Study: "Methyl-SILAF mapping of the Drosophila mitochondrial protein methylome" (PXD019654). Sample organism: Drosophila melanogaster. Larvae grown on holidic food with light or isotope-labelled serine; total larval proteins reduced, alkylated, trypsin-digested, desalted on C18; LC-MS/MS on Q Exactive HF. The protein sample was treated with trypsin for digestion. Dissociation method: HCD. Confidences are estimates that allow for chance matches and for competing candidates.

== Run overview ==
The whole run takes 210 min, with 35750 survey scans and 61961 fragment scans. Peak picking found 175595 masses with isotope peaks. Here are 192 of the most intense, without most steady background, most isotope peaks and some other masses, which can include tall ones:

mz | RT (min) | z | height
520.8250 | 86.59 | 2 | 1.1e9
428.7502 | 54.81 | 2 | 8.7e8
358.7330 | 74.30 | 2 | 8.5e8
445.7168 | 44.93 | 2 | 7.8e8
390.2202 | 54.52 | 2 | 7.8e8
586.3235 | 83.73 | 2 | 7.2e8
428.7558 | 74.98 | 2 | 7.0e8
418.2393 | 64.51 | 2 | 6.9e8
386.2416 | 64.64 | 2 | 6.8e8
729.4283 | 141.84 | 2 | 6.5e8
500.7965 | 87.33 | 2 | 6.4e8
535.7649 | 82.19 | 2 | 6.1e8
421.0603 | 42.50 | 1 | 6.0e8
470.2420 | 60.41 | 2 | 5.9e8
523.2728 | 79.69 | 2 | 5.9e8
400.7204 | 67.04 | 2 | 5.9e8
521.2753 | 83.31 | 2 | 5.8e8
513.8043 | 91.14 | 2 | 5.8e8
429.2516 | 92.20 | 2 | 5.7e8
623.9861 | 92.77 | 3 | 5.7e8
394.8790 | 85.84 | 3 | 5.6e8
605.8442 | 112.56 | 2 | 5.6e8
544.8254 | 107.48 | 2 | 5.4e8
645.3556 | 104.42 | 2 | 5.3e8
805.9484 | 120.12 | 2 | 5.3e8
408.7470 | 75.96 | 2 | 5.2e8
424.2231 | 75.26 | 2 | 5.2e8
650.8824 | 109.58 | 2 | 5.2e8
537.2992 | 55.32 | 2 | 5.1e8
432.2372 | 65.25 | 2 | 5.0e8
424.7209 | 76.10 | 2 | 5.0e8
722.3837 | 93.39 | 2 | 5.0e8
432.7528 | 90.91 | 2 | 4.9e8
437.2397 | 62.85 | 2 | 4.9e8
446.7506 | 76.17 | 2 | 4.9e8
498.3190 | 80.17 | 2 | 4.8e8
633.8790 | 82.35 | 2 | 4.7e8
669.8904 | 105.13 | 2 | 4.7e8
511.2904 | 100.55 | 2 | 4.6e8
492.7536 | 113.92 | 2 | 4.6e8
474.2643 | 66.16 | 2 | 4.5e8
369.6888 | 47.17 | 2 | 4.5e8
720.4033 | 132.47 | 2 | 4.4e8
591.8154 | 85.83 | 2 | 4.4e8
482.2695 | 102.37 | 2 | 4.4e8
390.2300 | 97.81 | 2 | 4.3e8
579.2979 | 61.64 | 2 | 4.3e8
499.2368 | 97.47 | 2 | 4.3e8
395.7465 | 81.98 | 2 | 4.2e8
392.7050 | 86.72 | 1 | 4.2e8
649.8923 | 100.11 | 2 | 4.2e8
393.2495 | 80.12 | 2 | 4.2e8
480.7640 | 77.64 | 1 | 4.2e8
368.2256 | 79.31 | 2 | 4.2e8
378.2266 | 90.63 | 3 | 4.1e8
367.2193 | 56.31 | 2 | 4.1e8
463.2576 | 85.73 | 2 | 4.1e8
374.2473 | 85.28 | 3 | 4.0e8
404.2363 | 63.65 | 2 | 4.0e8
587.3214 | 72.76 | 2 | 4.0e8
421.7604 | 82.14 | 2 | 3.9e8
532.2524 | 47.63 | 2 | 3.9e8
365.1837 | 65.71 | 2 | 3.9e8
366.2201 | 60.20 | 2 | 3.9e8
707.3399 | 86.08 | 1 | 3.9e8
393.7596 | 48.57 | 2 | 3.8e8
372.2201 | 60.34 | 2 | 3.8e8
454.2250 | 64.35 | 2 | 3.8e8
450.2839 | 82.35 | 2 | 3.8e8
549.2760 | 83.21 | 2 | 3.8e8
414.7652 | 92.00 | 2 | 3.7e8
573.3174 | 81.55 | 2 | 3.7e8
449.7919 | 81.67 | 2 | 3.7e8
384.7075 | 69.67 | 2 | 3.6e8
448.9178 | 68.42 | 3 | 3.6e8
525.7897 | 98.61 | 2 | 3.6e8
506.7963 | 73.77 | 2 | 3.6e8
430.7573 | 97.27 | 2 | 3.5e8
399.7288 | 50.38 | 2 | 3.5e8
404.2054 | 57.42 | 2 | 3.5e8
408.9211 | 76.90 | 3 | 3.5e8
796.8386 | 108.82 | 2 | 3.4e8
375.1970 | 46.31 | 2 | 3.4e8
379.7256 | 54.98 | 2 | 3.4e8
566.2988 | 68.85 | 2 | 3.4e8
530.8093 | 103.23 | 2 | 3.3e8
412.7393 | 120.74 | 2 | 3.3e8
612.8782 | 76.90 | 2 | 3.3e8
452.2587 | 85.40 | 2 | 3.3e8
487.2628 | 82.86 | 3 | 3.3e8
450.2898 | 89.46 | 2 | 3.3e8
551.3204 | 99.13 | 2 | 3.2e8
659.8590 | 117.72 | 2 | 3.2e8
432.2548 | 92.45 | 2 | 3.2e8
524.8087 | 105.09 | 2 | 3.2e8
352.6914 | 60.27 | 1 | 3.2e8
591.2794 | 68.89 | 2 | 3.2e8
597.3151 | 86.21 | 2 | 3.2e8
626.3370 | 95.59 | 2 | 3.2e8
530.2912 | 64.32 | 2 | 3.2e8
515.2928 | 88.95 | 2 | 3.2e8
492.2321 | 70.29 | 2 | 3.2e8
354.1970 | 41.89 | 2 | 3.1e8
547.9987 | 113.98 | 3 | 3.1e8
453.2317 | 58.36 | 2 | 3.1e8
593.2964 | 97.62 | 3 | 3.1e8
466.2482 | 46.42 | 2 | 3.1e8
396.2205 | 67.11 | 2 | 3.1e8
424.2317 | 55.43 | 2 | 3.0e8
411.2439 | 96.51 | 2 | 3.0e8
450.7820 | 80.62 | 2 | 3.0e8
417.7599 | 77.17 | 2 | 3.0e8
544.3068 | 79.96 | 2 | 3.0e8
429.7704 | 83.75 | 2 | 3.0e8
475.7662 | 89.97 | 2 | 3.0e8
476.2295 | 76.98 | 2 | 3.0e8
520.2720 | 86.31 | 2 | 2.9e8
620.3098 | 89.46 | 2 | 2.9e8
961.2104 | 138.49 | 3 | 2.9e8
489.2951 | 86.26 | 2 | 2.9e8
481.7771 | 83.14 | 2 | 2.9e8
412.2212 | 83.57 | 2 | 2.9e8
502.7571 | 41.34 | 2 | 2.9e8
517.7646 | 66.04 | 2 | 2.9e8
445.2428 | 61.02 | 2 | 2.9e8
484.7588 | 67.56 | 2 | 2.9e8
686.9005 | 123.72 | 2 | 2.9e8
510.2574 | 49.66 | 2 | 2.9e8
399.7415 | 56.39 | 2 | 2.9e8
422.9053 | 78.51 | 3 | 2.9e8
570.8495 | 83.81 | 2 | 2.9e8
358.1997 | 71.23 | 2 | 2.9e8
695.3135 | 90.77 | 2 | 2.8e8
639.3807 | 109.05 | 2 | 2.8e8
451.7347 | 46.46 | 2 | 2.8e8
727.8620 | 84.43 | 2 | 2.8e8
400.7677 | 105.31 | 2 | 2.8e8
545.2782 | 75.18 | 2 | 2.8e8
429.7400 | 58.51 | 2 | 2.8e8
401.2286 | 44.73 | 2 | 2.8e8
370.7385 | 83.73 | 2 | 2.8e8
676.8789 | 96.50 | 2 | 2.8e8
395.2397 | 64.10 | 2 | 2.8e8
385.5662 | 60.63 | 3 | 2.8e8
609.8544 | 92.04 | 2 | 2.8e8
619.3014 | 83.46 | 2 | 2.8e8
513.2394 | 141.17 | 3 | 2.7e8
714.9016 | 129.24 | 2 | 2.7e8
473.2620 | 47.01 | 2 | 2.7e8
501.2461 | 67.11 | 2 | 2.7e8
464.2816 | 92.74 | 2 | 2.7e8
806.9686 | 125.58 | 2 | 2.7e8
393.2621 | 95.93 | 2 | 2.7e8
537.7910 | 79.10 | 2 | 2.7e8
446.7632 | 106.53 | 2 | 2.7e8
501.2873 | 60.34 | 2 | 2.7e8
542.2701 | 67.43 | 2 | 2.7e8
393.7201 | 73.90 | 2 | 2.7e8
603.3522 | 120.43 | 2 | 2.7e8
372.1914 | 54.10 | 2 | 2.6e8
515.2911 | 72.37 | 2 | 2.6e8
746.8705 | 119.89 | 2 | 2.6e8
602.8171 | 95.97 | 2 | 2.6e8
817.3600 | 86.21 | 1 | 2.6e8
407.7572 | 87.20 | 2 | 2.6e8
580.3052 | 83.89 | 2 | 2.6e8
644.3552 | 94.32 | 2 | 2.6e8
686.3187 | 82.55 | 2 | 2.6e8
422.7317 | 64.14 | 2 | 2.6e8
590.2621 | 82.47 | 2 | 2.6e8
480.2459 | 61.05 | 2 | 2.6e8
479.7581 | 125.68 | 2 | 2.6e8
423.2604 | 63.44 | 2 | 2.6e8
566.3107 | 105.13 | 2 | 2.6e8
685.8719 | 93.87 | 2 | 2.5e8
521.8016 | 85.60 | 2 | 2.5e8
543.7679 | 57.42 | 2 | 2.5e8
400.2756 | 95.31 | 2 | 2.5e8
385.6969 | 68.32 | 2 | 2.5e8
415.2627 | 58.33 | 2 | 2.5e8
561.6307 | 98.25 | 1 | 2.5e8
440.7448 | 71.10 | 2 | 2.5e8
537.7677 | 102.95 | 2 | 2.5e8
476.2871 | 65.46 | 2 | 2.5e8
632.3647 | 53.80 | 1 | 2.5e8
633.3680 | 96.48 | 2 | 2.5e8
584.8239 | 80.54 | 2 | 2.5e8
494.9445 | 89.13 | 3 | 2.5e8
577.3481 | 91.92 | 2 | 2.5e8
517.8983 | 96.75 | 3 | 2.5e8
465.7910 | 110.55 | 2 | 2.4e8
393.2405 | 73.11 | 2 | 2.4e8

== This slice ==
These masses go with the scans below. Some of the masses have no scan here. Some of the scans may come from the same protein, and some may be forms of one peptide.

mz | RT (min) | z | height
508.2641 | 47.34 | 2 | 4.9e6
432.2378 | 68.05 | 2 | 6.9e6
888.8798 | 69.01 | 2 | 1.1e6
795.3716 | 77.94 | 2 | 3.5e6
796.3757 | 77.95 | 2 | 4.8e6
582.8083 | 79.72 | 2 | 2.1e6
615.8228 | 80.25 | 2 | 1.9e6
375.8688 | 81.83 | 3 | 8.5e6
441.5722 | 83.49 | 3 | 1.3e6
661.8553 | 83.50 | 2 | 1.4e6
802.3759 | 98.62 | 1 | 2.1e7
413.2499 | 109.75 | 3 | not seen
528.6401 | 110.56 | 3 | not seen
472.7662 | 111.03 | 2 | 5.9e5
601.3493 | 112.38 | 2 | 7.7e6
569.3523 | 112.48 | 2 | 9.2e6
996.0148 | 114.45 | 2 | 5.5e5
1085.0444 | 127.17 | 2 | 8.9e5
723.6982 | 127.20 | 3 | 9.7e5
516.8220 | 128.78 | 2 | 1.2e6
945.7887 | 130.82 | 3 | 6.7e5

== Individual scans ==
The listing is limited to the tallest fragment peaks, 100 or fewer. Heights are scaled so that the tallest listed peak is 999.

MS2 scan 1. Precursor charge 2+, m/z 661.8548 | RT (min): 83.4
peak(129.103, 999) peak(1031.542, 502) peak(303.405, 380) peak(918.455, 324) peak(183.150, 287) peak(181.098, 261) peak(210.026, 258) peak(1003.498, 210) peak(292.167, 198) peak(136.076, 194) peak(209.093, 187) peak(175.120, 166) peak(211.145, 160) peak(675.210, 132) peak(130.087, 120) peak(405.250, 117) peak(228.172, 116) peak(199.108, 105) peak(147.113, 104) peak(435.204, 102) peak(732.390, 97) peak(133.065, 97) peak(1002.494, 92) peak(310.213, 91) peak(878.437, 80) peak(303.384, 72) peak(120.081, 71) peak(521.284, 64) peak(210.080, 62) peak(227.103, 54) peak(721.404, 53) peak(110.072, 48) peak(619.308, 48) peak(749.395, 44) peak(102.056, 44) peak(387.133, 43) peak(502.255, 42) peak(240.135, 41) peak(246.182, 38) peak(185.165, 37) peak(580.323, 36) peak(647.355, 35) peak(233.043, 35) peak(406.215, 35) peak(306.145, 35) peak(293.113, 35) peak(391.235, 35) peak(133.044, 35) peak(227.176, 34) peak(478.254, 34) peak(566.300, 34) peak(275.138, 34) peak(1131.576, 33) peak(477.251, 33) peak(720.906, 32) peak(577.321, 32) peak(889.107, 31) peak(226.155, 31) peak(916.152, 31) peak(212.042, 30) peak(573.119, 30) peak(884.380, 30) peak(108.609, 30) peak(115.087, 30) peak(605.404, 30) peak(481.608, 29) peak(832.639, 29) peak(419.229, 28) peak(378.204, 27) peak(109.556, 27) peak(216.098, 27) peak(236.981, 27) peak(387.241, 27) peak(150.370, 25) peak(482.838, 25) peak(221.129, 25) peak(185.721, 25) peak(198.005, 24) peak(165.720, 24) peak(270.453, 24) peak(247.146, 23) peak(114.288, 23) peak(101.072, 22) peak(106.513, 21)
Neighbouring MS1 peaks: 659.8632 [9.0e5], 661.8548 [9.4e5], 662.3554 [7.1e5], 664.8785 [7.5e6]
Labelled peaks: y1 +R at 175.12 | y5 at 619.31 | y6 +L at 732.39 | y8 +GE at 918.46 | y9 +I at 1031.54 | y10++ +K at 580.32 | b2 +YK at 292.17 | b3 +I at 405.25 | b2-NH3 at 275.14 | b3-H2O at 387.24 | Imm-E at 102.06 | Imm-Y at 136.08
Assignment: YKIGELVESER, confident

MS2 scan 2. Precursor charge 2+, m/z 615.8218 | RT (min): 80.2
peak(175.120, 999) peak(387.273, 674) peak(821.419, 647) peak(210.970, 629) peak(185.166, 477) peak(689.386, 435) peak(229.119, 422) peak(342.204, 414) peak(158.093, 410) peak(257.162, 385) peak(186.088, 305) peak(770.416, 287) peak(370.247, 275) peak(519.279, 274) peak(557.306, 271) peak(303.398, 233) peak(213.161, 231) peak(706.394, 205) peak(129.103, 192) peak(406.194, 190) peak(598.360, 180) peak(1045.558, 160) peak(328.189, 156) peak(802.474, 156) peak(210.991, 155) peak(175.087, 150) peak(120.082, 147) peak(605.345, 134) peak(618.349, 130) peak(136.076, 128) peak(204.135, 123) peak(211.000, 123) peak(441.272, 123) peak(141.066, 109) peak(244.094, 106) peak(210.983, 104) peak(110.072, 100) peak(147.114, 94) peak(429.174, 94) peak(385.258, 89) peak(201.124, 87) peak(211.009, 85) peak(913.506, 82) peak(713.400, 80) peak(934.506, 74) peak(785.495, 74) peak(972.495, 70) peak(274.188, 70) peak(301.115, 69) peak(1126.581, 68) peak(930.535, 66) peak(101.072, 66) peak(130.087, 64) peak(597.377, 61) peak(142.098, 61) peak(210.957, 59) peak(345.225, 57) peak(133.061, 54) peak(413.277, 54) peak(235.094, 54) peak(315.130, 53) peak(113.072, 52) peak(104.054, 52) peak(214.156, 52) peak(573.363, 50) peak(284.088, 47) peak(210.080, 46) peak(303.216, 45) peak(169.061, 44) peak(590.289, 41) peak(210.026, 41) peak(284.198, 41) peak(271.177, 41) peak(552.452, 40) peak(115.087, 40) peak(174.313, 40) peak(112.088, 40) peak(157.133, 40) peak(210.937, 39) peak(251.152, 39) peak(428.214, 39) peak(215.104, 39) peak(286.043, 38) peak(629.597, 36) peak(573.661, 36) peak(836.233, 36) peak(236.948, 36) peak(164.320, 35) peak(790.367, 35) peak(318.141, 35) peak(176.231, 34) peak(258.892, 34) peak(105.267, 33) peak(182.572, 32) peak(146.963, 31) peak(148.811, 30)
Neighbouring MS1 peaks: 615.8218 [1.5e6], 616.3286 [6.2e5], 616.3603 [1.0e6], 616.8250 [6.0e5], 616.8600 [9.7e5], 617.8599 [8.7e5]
Labelled peaks: y1 +K at 147.11 | y2 +G at 204.14 | y4 +SD at 406.19 | y5 +L at 519.28 | y6 +V at 618.35 | y7 +A at 689.39 | y8 +I at 802.47 | y9 +Q at 930.54 | y10 +D at 1045.56 | b2 +NA at 186.09 | b3 +D at 301.12 | b4 +Q at 429.17 | y1-H2O at 129.10 | y1-NH3 at 130.09 | y9-NH3 at 913.51 | b2-NH3 at 169.06 | b3-NH3 at 284.09 | a2 at 158.09 | int(IAV) at 284.20 | int(ADQ) at 315.13 | int(ADQI) at 428.21 | Imm-Q at 101.07
Assignment: NADQIAVLSDGK, confident

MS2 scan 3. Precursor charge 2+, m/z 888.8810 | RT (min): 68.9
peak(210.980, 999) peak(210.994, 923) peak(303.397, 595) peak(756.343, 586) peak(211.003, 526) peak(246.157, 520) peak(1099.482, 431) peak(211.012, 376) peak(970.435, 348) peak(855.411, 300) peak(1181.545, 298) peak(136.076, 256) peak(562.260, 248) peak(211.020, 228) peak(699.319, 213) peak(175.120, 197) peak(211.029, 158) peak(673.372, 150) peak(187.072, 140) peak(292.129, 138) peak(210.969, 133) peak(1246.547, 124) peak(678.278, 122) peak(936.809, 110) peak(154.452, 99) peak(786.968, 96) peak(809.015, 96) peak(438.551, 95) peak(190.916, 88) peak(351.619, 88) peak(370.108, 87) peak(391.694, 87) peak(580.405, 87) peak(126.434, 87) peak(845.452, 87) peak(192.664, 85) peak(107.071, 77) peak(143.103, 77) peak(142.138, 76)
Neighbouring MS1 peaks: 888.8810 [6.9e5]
Labelled peaks: y1 +R at 175.12 | y2 +A at 246.16 | y5 +SND at 562.26 | y6 +H at 699.32 | y7 +G at 756.34 | y8 +V at 855.41 | y9 +D at 970.44 | y10 +E at 1099.48 | y11 +F at 1246.55 | b2 +DA at 187.07 | b6 at 678.28
Assignment: DATENFEDVGHSNDAR, confident

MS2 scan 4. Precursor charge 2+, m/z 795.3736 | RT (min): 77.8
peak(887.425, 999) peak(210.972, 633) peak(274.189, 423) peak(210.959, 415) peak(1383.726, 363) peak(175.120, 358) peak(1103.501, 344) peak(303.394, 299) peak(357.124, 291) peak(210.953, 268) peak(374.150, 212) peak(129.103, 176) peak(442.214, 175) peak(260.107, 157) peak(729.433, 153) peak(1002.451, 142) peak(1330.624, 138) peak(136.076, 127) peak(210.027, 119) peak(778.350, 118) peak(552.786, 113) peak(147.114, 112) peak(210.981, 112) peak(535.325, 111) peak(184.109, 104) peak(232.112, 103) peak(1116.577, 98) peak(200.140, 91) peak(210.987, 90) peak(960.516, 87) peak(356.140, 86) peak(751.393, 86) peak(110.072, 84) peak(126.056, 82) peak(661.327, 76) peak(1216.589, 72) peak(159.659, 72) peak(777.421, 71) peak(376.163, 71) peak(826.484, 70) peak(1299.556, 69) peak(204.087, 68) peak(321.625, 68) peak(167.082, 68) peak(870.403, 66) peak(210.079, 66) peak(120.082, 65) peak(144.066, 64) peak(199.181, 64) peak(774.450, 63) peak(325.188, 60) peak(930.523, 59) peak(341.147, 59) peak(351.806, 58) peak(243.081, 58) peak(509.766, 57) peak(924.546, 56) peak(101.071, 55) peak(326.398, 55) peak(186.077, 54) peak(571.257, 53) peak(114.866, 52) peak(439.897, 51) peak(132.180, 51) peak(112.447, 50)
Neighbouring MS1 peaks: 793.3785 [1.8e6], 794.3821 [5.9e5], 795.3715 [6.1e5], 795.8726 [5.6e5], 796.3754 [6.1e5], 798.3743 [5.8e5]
Labelled peaks: y1 +R at 175.12 | y2 +V at 274.19 | y6 at 661.33 | y8 +PE at 887.43 | y9 +D at 1002.45 | y10 +T at 1103.50 | y11 +I at 1216.59 | y12 +N at 1330.62 | b2 +QM at 260.11 | b3 +N at 374.15 | y8-NH3 at 870.40 | b2-NH3 at 243.08 | b3-H2O at 356.14 | b3-NH3 at 357.12 | b5-NH3 at 571.26 | a1 at 101.07 | a2 at 232.11 | int(PEN) at 341.15
Assignment: QMNITDPENSADVR, fairly confident

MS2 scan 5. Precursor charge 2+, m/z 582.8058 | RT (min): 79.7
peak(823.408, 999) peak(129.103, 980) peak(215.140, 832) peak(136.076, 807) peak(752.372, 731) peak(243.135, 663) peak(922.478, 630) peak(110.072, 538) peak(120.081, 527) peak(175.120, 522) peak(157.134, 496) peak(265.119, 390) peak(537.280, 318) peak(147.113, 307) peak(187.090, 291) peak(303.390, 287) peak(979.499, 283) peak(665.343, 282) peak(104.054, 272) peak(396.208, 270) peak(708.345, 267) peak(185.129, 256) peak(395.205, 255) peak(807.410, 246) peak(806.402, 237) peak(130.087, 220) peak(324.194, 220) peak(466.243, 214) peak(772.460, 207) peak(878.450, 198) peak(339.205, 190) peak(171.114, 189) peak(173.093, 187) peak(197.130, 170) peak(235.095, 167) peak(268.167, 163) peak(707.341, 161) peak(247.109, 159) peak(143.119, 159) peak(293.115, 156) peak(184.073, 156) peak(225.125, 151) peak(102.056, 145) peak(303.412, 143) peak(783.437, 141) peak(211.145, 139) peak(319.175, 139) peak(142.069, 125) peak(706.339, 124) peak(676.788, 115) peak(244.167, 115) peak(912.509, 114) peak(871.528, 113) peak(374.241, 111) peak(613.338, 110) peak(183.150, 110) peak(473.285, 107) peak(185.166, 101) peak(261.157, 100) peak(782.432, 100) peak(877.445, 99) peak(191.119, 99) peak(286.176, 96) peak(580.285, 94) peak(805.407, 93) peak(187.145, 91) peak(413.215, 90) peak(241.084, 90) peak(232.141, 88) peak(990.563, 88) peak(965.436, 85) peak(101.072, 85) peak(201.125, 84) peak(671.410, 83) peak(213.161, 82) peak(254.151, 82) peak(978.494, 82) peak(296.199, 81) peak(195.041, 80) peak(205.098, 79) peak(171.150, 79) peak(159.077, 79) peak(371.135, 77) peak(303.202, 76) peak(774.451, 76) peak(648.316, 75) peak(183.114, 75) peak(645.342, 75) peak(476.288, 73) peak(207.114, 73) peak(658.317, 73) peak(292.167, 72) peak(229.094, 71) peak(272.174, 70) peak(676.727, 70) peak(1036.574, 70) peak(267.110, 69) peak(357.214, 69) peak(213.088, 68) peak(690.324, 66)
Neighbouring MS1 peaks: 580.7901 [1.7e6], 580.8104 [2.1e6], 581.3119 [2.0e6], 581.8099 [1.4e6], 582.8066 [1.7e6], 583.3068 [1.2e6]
Labelled peaks: y1 +R at 175.12 | y3 +GS at 319.18 | y4 +F at 466.24 | y5 +A at 537.28 | y6 +Q at 665.34 | y7 +S at 752.37 | y8 +A at 823.41 | y9 +V at 922.48 | b2 +EL at 243.14 | y6-NH3 at 648.32 | b2-H2O at 225.13 | b3-H2O at 324.19 | a1 at 102.06 | a2 at 215.14 | Imm-Q at 101.07 | Imm-F at 120.08
Assignment: ELVASQAFGSR, confident

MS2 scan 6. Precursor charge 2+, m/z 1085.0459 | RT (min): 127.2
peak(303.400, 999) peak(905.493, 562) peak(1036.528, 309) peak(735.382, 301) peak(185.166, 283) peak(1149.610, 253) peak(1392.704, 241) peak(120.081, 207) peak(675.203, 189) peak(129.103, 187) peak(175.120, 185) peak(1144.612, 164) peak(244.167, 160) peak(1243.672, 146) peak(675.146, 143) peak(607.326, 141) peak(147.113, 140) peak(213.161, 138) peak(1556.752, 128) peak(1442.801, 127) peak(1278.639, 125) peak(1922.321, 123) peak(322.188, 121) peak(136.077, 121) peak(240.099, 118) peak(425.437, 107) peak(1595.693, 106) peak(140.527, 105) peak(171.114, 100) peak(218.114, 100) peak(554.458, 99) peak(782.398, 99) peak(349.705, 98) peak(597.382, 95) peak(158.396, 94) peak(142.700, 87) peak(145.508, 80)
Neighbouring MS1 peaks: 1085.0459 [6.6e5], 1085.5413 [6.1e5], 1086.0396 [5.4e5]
Labelled peaks: y1 +R at 175.12 | y2 +F at 322.19 | y5 +EGV at 607.33 | y6 +Q at 735.38 | y8 +GI at 905.49 | y9 +M at 1036.53 | y10 +L at 1149.61 | y12 +NE at 1392.70 | b2 +IV at 213.16 | a2 at 185.17 | int(GI) at 171.11 | Imm-F at 120.08 | Imm-Y at 136.08
Assignment: IVEQGSYNELMGIQEGVFR, confident

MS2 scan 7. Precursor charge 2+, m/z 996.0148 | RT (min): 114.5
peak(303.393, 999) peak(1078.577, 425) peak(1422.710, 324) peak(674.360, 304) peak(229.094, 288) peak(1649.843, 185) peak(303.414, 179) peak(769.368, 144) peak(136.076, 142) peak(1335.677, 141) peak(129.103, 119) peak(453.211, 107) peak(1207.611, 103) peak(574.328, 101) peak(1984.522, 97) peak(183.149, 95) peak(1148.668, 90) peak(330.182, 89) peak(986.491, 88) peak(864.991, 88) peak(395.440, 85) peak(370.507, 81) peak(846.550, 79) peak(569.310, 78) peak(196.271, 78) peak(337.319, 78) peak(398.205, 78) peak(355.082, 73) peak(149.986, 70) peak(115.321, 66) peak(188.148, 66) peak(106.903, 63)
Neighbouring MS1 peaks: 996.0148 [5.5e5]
Labelled peaks: y6 at 769.37 | y9 +PVL at 1078.58 | y10 +E at 1207.61 | y11 +Q at 1335.68 | y12 +S at 1422.71 | y15 +GAV at 1649.84 | b2 +NN at 229.09 | b6 at 569.31 | b5-NH3 at 453.21
Assignment: NNIGAVSQEPVLFSC(+57.02)SIR, fairly confident

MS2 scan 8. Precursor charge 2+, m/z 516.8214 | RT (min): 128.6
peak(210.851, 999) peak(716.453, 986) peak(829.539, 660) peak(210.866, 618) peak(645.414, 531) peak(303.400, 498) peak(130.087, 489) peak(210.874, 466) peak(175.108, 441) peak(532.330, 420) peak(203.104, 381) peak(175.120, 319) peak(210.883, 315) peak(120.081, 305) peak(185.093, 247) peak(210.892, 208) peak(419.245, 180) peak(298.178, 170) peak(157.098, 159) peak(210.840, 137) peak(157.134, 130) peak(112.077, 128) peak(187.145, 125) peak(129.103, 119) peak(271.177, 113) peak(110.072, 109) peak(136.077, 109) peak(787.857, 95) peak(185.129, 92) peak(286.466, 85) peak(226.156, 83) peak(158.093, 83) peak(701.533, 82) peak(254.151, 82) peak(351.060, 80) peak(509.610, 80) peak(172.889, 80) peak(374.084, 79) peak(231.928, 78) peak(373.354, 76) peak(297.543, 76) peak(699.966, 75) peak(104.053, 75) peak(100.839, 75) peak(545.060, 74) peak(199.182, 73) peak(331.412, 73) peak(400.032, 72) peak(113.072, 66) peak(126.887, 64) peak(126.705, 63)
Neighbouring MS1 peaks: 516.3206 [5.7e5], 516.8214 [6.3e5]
Labelled peaks: y1 +R at 175.12 | y3 +ML at 419.25 | y4 +L at 532.33 | y5 +L at 645.41 | y6 +A at 716.45 | y7 +I at 829.54 | b2 +TT at 203.10 | y1-NH3 at 158.09 | y2-NH3 at 271.18 | b2-H2O at 185.09 | b3-H2O at 298.18 | a2 at 175.11 | int(IA-CO) at 157.13 | int(IA) at 185.13 | Imm-M at 104.05
Assignment: TTIALLMLR via the M+1 peak, confident

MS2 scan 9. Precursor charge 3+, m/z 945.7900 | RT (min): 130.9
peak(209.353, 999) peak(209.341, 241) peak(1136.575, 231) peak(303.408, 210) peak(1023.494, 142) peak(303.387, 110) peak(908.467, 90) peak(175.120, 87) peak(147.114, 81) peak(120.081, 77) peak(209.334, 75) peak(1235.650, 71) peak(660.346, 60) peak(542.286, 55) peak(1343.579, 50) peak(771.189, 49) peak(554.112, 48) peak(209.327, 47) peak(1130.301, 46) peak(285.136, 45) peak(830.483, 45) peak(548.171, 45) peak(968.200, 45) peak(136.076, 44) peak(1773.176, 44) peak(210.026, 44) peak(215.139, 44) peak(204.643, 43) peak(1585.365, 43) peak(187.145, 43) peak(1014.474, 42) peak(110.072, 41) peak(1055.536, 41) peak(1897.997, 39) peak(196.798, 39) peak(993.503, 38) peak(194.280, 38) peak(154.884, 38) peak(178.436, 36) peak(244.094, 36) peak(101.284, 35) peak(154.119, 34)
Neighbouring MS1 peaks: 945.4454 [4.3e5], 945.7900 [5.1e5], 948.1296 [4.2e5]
Labelled peaks: y1 +R at 175.12 | y5 at 660.35 | y7 +TF at 908.47 | y8 +D at 1023.49 | y9 +I at 1136.58 | y10 +V at 1235.65 | b2 +FH at 285.14 | b4 +TR at 542.29 | b11 at 1343.58 | b17++ at 1014.47 | Imm-H at 110.07 | Imm-F at 120.08
Assignment: FHTRPC(+57.02)DVSNEQQVIDTFAWIDR via the M+1 peak, fairly confident

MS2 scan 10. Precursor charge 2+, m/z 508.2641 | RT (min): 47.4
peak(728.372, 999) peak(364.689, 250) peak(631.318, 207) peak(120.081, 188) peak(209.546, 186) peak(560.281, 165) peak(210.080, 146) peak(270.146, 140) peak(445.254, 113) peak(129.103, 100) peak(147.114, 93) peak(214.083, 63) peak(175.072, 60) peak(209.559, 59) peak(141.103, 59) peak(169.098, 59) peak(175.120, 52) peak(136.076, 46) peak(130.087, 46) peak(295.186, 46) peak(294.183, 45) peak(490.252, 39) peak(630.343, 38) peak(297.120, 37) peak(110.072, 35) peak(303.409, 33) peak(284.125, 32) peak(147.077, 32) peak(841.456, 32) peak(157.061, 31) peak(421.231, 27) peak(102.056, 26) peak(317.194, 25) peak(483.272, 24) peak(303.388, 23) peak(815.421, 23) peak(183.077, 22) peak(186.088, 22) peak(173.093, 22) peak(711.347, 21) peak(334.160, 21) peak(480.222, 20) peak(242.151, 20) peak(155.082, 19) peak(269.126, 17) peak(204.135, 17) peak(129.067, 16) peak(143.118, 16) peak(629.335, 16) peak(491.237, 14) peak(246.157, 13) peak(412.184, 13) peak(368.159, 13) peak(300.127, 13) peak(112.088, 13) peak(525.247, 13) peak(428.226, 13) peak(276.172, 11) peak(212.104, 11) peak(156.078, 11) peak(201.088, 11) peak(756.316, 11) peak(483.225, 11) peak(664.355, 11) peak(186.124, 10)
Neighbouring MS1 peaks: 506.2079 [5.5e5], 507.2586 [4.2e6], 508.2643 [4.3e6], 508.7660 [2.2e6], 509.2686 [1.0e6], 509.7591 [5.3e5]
Labelled peaks: y1 +R at 175.12 | y2 +A at 246.16 | y3 +A at 317.19 | y4 +Q at 445.25 | y5 +D at 560.28 | y6 +A at 631.32 | y7 +P at 728.37 | y7++ at 364.69 | y8 +L at 841.46 | y8++ at 421.23 | b2 +SS at 175.07 | y4-NH3 at 428.23 | y7-NH3 at 711.35 | b2-H2O at 157.06 | b3-H2O at 270.15 | a2 at 147.08 | int(PA-CO) at 141.10 | int(PA) at 169.10 | int(PAD) at 284.13 | int(PADQ) at 412.18 | int(PADQA) at 483.23 | Imm-R-NH3 at 112.09
Assignment: SSLPADQAAR, confident

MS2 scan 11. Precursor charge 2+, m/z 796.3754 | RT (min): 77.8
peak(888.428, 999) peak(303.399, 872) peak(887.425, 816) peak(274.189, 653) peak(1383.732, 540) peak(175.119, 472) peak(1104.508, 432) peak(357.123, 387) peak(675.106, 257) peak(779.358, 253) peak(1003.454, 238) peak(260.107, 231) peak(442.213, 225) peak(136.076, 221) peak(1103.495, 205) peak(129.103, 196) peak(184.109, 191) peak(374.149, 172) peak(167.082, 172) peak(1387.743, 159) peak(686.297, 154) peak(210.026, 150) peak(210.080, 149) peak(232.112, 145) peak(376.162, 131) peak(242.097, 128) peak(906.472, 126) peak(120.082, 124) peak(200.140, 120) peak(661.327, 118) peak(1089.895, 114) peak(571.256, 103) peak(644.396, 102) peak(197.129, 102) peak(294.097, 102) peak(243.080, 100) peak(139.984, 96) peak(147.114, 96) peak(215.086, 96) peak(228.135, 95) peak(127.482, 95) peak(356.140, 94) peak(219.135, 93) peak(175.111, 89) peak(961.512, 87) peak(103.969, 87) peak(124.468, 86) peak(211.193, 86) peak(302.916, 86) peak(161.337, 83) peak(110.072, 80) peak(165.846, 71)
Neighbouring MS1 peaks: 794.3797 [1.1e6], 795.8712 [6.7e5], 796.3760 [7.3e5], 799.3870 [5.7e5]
Labelled peaks: y1 +R at 175.12 | y2 +V at 274.19 | y6 at 661.33 | y8 +PE at 887.43 | y10 +TD at 1103.50 | b2 +QM at 260.11 | b3 +N at 374.15 | b2-H2O at 242.10 | b2-NH3 at 243.08 | b3-H2O at 356.14 | b3-NH3 at 357.12 | b5-NH3 at 571.26 | a2 at 232.11 | y8 13C at 888.43
Assignment: QMNITDPENSADVR via the M+2 peak, confident

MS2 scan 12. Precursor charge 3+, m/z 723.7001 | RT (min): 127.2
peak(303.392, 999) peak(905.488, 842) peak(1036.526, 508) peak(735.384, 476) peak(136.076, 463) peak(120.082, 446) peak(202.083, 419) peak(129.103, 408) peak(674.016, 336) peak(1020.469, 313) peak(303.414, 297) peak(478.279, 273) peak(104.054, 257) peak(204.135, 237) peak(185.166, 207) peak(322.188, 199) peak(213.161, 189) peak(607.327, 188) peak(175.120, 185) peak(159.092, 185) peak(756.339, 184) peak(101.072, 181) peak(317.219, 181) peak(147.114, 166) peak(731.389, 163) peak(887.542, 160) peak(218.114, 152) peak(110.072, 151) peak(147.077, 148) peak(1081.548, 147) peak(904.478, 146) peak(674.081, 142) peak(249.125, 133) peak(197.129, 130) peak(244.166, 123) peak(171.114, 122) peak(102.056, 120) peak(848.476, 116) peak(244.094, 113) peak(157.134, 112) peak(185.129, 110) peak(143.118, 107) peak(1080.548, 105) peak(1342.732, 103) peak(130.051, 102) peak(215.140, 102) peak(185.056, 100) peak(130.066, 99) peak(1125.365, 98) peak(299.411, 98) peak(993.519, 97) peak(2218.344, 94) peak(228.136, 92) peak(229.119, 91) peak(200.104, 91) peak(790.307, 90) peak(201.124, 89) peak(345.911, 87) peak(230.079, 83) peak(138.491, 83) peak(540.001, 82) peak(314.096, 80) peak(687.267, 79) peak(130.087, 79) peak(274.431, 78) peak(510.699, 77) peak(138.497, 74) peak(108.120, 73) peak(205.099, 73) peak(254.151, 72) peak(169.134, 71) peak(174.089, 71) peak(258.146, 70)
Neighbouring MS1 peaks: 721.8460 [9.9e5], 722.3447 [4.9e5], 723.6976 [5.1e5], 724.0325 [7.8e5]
Same neutral mass as scan 6, at another charge and at about the same time. Shared peaks include that scan's b2, y1, y2, y5, y6, y8 and y9.
Labelled peaks: y1 +R at 175.12 | y2 +F at 322.19 | y4 +GV at 478.28 | y5 +E at 607.33 | y6 +Q at 735.38 | y7 +I at 848.48 | y8 +G at 905.49 | y9 +M at 1036.53 | b2 +IV at 213.16 | b9 at 1020.47 | a2 at 185.17 | Imm-Q at 101.07 | Imm-E at 102.06 | Imm-M at 104.05 | Imm-F at 120.08 | Imm-Y at 136.08
Assignment: IVEQGSYNELMGIQEGVFR, confident

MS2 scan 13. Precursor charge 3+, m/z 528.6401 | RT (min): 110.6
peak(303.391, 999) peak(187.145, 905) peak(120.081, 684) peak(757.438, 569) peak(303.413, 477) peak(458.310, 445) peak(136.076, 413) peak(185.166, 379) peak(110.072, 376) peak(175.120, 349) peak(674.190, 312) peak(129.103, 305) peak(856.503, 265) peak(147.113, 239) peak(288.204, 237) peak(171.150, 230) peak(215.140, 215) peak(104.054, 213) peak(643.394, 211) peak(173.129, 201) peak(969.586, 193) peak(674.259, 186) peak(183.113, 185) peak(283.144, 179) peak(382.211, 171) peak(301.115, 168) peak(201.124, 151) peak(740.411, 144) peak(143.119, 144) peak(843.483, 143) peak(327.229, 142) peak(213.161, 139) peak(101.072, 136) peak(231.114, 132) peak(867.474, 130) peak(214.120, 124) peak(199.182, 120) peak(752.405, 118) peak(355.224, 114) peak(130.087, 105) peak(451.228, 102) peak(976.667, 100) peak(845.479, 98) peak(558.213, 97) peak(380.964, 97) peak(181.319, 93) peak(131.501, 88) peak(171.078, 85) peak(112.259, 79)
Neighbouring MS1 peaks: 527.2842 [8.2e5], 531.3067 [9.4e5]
Labelled peaks: y1 +R at 175.12 | y2 +I at 288.20 | y4 +GI at 458.31 | y6 +NA at 643.39 | y7 +N at 757.44 | y8 +V at 856.50 | y9 +L at 969.59 | b2 +TL at 215.14 | y7-NH3 at 740.41 | b5-H2O at 382.21 | a2 at 187.15 | int(GGAD) at 301.12
Assignment: TLGGADVLVNNAGIIR via the M+1 peak, confident

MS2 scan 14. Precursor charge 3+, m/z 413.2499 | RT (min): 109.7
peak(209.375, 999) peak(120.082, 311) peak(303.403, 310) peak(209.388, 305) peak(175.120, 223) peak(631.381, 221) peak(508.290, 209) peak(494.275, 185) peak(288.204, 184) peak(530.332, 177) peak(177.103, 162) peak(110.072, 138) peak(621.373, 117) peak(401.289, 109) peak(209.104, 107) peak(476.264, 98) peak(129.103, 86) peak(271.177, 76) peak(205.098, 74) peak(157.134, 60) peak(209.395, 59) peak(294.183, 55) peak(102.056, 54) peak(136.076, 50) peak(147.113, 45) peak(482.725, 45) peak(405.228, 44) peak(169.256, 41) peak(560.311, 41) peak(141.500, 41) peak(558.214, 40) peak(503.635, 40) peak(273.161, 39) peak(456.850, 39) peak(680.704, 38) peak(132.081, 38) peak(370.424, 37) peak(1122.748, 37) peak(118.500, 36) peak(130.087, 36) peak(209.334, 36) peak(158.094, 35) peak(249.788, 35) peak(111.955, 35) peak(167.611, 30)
Labelled peaks: y1 +R at 175.12 | y2 +L at 288.20 | y3 +I at 401.29 | y4 +E at 530.33 | y5 +T at 631.38 | b2 +HA at 209.10 | b5 +ITA at 494.28 | y1-NH3 at 158.09 | y2-NH3 at 271.18 | b4-H2O at 405.23 | b5-H2O at 476.26 | Imm-E at 102.06 | Imm-H at 110.07
Assignment: HAITALTEILR, confident

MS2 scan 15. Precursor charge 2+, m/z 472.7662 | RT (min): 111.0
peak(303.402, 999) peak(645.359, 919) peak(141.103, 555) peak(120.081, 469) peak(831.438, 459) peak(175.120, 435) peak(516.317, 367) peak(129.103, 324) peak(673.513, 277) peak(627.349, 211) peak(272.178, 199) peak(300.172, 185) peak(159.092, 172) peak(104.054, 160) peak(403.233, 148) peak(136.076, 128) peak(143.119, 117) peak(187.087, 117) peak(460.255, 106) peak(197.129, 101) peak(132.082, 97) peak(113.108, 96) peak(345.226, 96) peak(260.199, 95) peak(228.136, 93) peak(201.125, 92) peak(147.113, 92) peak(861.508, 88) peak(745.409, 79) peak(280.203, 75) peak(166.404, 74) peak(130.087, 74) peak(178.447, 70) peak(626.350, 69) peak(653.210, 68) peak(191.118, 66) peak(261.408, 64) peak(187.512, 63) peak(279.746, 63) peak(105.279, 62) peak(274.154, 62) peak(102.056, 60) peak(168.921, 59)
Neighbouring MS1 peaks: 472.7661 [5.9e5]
Labelled peaks: y1 +R at 175.12 | y3 +LD at 403.23 | y4 +I at 516.32 | y5 +E at 645.36 | y6 +W at 831.44 | b2 +IW at 300.17 | y5-H2O at 627.35 | a2 at 272.18 | Imm-E at 102.06 | Imm-W at 159.09
Assignment: IWEILDR, confident

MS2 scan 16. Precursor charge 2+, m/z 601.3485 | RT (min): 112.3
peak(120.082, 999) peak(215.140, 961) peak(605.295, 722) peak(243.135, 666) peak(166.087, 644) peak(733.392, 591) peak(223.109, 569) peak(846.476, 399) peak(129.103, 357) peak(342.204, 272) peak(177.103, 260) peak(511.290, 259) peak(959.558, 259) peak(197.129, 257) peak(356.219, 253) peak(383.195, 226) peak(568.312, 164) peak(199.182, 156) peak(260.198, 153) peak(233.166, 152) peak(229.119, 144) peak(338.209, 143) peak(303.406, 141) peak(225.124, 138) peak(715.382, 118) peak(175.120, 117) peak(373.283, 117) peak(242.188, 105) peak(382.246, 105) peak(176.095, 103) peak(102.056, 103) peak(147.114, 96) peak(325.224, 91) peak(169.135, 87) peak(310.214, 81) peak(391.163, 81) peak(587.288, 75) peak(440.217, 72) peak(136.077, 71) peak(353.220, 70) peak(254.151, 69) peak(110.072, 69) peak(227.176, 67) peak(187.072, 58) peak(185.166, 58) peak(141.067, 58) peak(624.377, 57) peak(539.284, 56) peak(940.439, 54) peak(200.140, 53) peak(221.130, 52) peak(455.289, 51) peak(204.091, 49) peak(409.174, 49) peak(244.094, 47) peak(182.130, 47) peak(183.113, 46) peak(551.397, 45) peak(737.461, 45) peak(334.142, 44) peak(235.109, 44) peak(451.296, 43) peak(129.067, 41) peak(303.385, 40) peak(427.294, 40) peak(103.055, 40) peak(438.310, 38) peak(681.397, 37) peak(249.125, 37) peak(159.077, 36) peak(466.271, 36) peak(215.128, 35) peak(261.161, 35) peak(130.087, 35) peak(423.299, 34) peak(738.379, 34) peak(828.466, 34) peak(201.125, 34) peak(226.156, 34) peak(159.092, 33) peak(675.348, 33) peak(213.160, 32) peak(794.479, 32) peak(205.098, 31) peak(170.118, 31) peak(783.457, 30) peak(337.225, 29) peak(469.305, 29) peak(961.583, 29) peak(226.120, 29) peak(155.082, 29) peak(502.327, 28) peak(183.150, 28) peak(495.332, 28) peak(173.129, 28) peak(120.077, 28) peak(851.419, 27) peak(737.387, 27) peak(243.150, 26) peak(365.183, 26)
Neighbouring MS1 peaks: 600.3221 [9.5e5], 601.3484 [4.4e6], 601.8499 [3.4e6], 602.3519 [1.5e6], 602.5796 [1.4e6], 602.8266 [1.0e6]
Labelled peaks: y1 +F at 166.09 | y2 +G at 223.11 | y4 +GE at 409.17 | y6 +PV at 605.30 | y7 +K at 733.39 | y8 +I at 846.48 | y9 +I at 959.56 | b2 +EL at 243.14 | b3 +I at 356.22 | b4 +I at 469.31 | y2-H2O at 205.10 | y3-H2O at 334.14 | y4-H2O at 391.16 | y6-H2O at 587.29 | y7-H2O at 715.38 | y8-H2O at 828.47 | b2-H2O at 225.12 | b3-H2O at 338.21 | b4-H2O at 451.30 | b9-H2O at 961.58 | a1 at 102.06 | a2 at 215.14 | int(GE-CO) at 159.08 | int(PV-CO) at 169.14 | int(GE) at 187.07 | int(PV) at 197.13 | int(LI-CO) at 199.18 | int(KP) at 226.16 | int(LI) at 227.18 | int(IK) at 242.19 | int(GEG) at 244.09 | int(PVG) at 254.15 | int(KPV) at 325.22 | int(KPVG) at 382.25 | int(PVGE) at 383.20 | int(IKPV) at 438.31 | int(PVGEG) at 440.22 | Imm-F at 120.08
Assignment: ELIIKPVGEGF, confident

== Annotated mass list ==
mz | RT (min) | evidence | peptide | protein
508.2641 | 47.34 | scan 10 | SSLPADQAAR | FOHSDR
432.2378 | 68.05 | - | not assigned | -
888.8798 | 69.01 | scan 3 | DATENFEDVGHSNDAR | Cyt-b5
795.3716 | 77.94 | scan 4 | QMNITDPENSADVR | FOHSDR
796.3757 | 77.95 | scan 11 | QMNITDPENSADVR via the M+2 peak | FOHSDR
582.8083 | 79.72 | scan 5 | ELVASQAFGSR | EG:171D11.2
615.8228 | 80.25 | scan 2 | NADQIAVLSDGK | EG:171D11.2
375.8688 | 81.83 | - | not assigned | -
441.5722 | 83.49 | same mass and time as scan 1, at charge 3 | YKIGELVESER | Cyt-b5
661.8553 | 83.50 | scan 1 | YKIGELVESER | Cyt-b5
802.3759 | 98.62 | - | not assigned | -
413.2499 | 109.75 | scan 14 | HAITALTEILR | FOHSDR
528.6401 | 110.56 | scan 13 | TLGGADVLVNNAGIIR via the M+1 peak | FOHSDR
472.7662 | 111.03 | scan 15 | IWEILDR | EG:171D11.2
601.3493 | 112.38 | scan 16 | ELIIKPVGEGF | FOHSDR
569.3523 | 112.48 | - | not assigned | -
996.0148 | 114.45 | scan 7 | NNIGAVSQEPVLFSC(+57.02)SIR | EG:171D11.2
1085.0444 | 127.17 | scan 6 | IVEQGSYNELMGIQEGVFR | EG:171D11.2
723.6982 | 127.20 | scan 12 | IVEQGSYNELMGIQEGVFR | EG:171D11.2
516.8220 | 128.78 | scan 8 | TTIALLMLR via the M+1 peak | EG:171D11.2
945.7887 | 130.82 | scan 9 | FHTRPC(+57.02)DVSNEQQVIDTFAWIDR via the M+1 peak | FOHSDR

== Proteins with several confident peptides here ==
- Scans 1 and 3: 2 peptides of Cytochrome b5 (Cyt-b5, Q9V4N3). These scans cover residues 55-70 and 76-86 of its 134 residues.
- Scans 2, 5, 6, 7, 8, 12 and 15: 6 peptides of LD18126p (EG:171D11.2, Q8SWW9). These scans cover residues 419-425, 487-495, 521-538 and 650-691 of its 692 residues.
- Scans 4, 9, 10, 11, 13, 14 and 16: 6 peptides of GH01837p (FOHSDR, Q9VDC0). These scans cover residues 48-110, 168-178 and 240-250 of its 250 residues.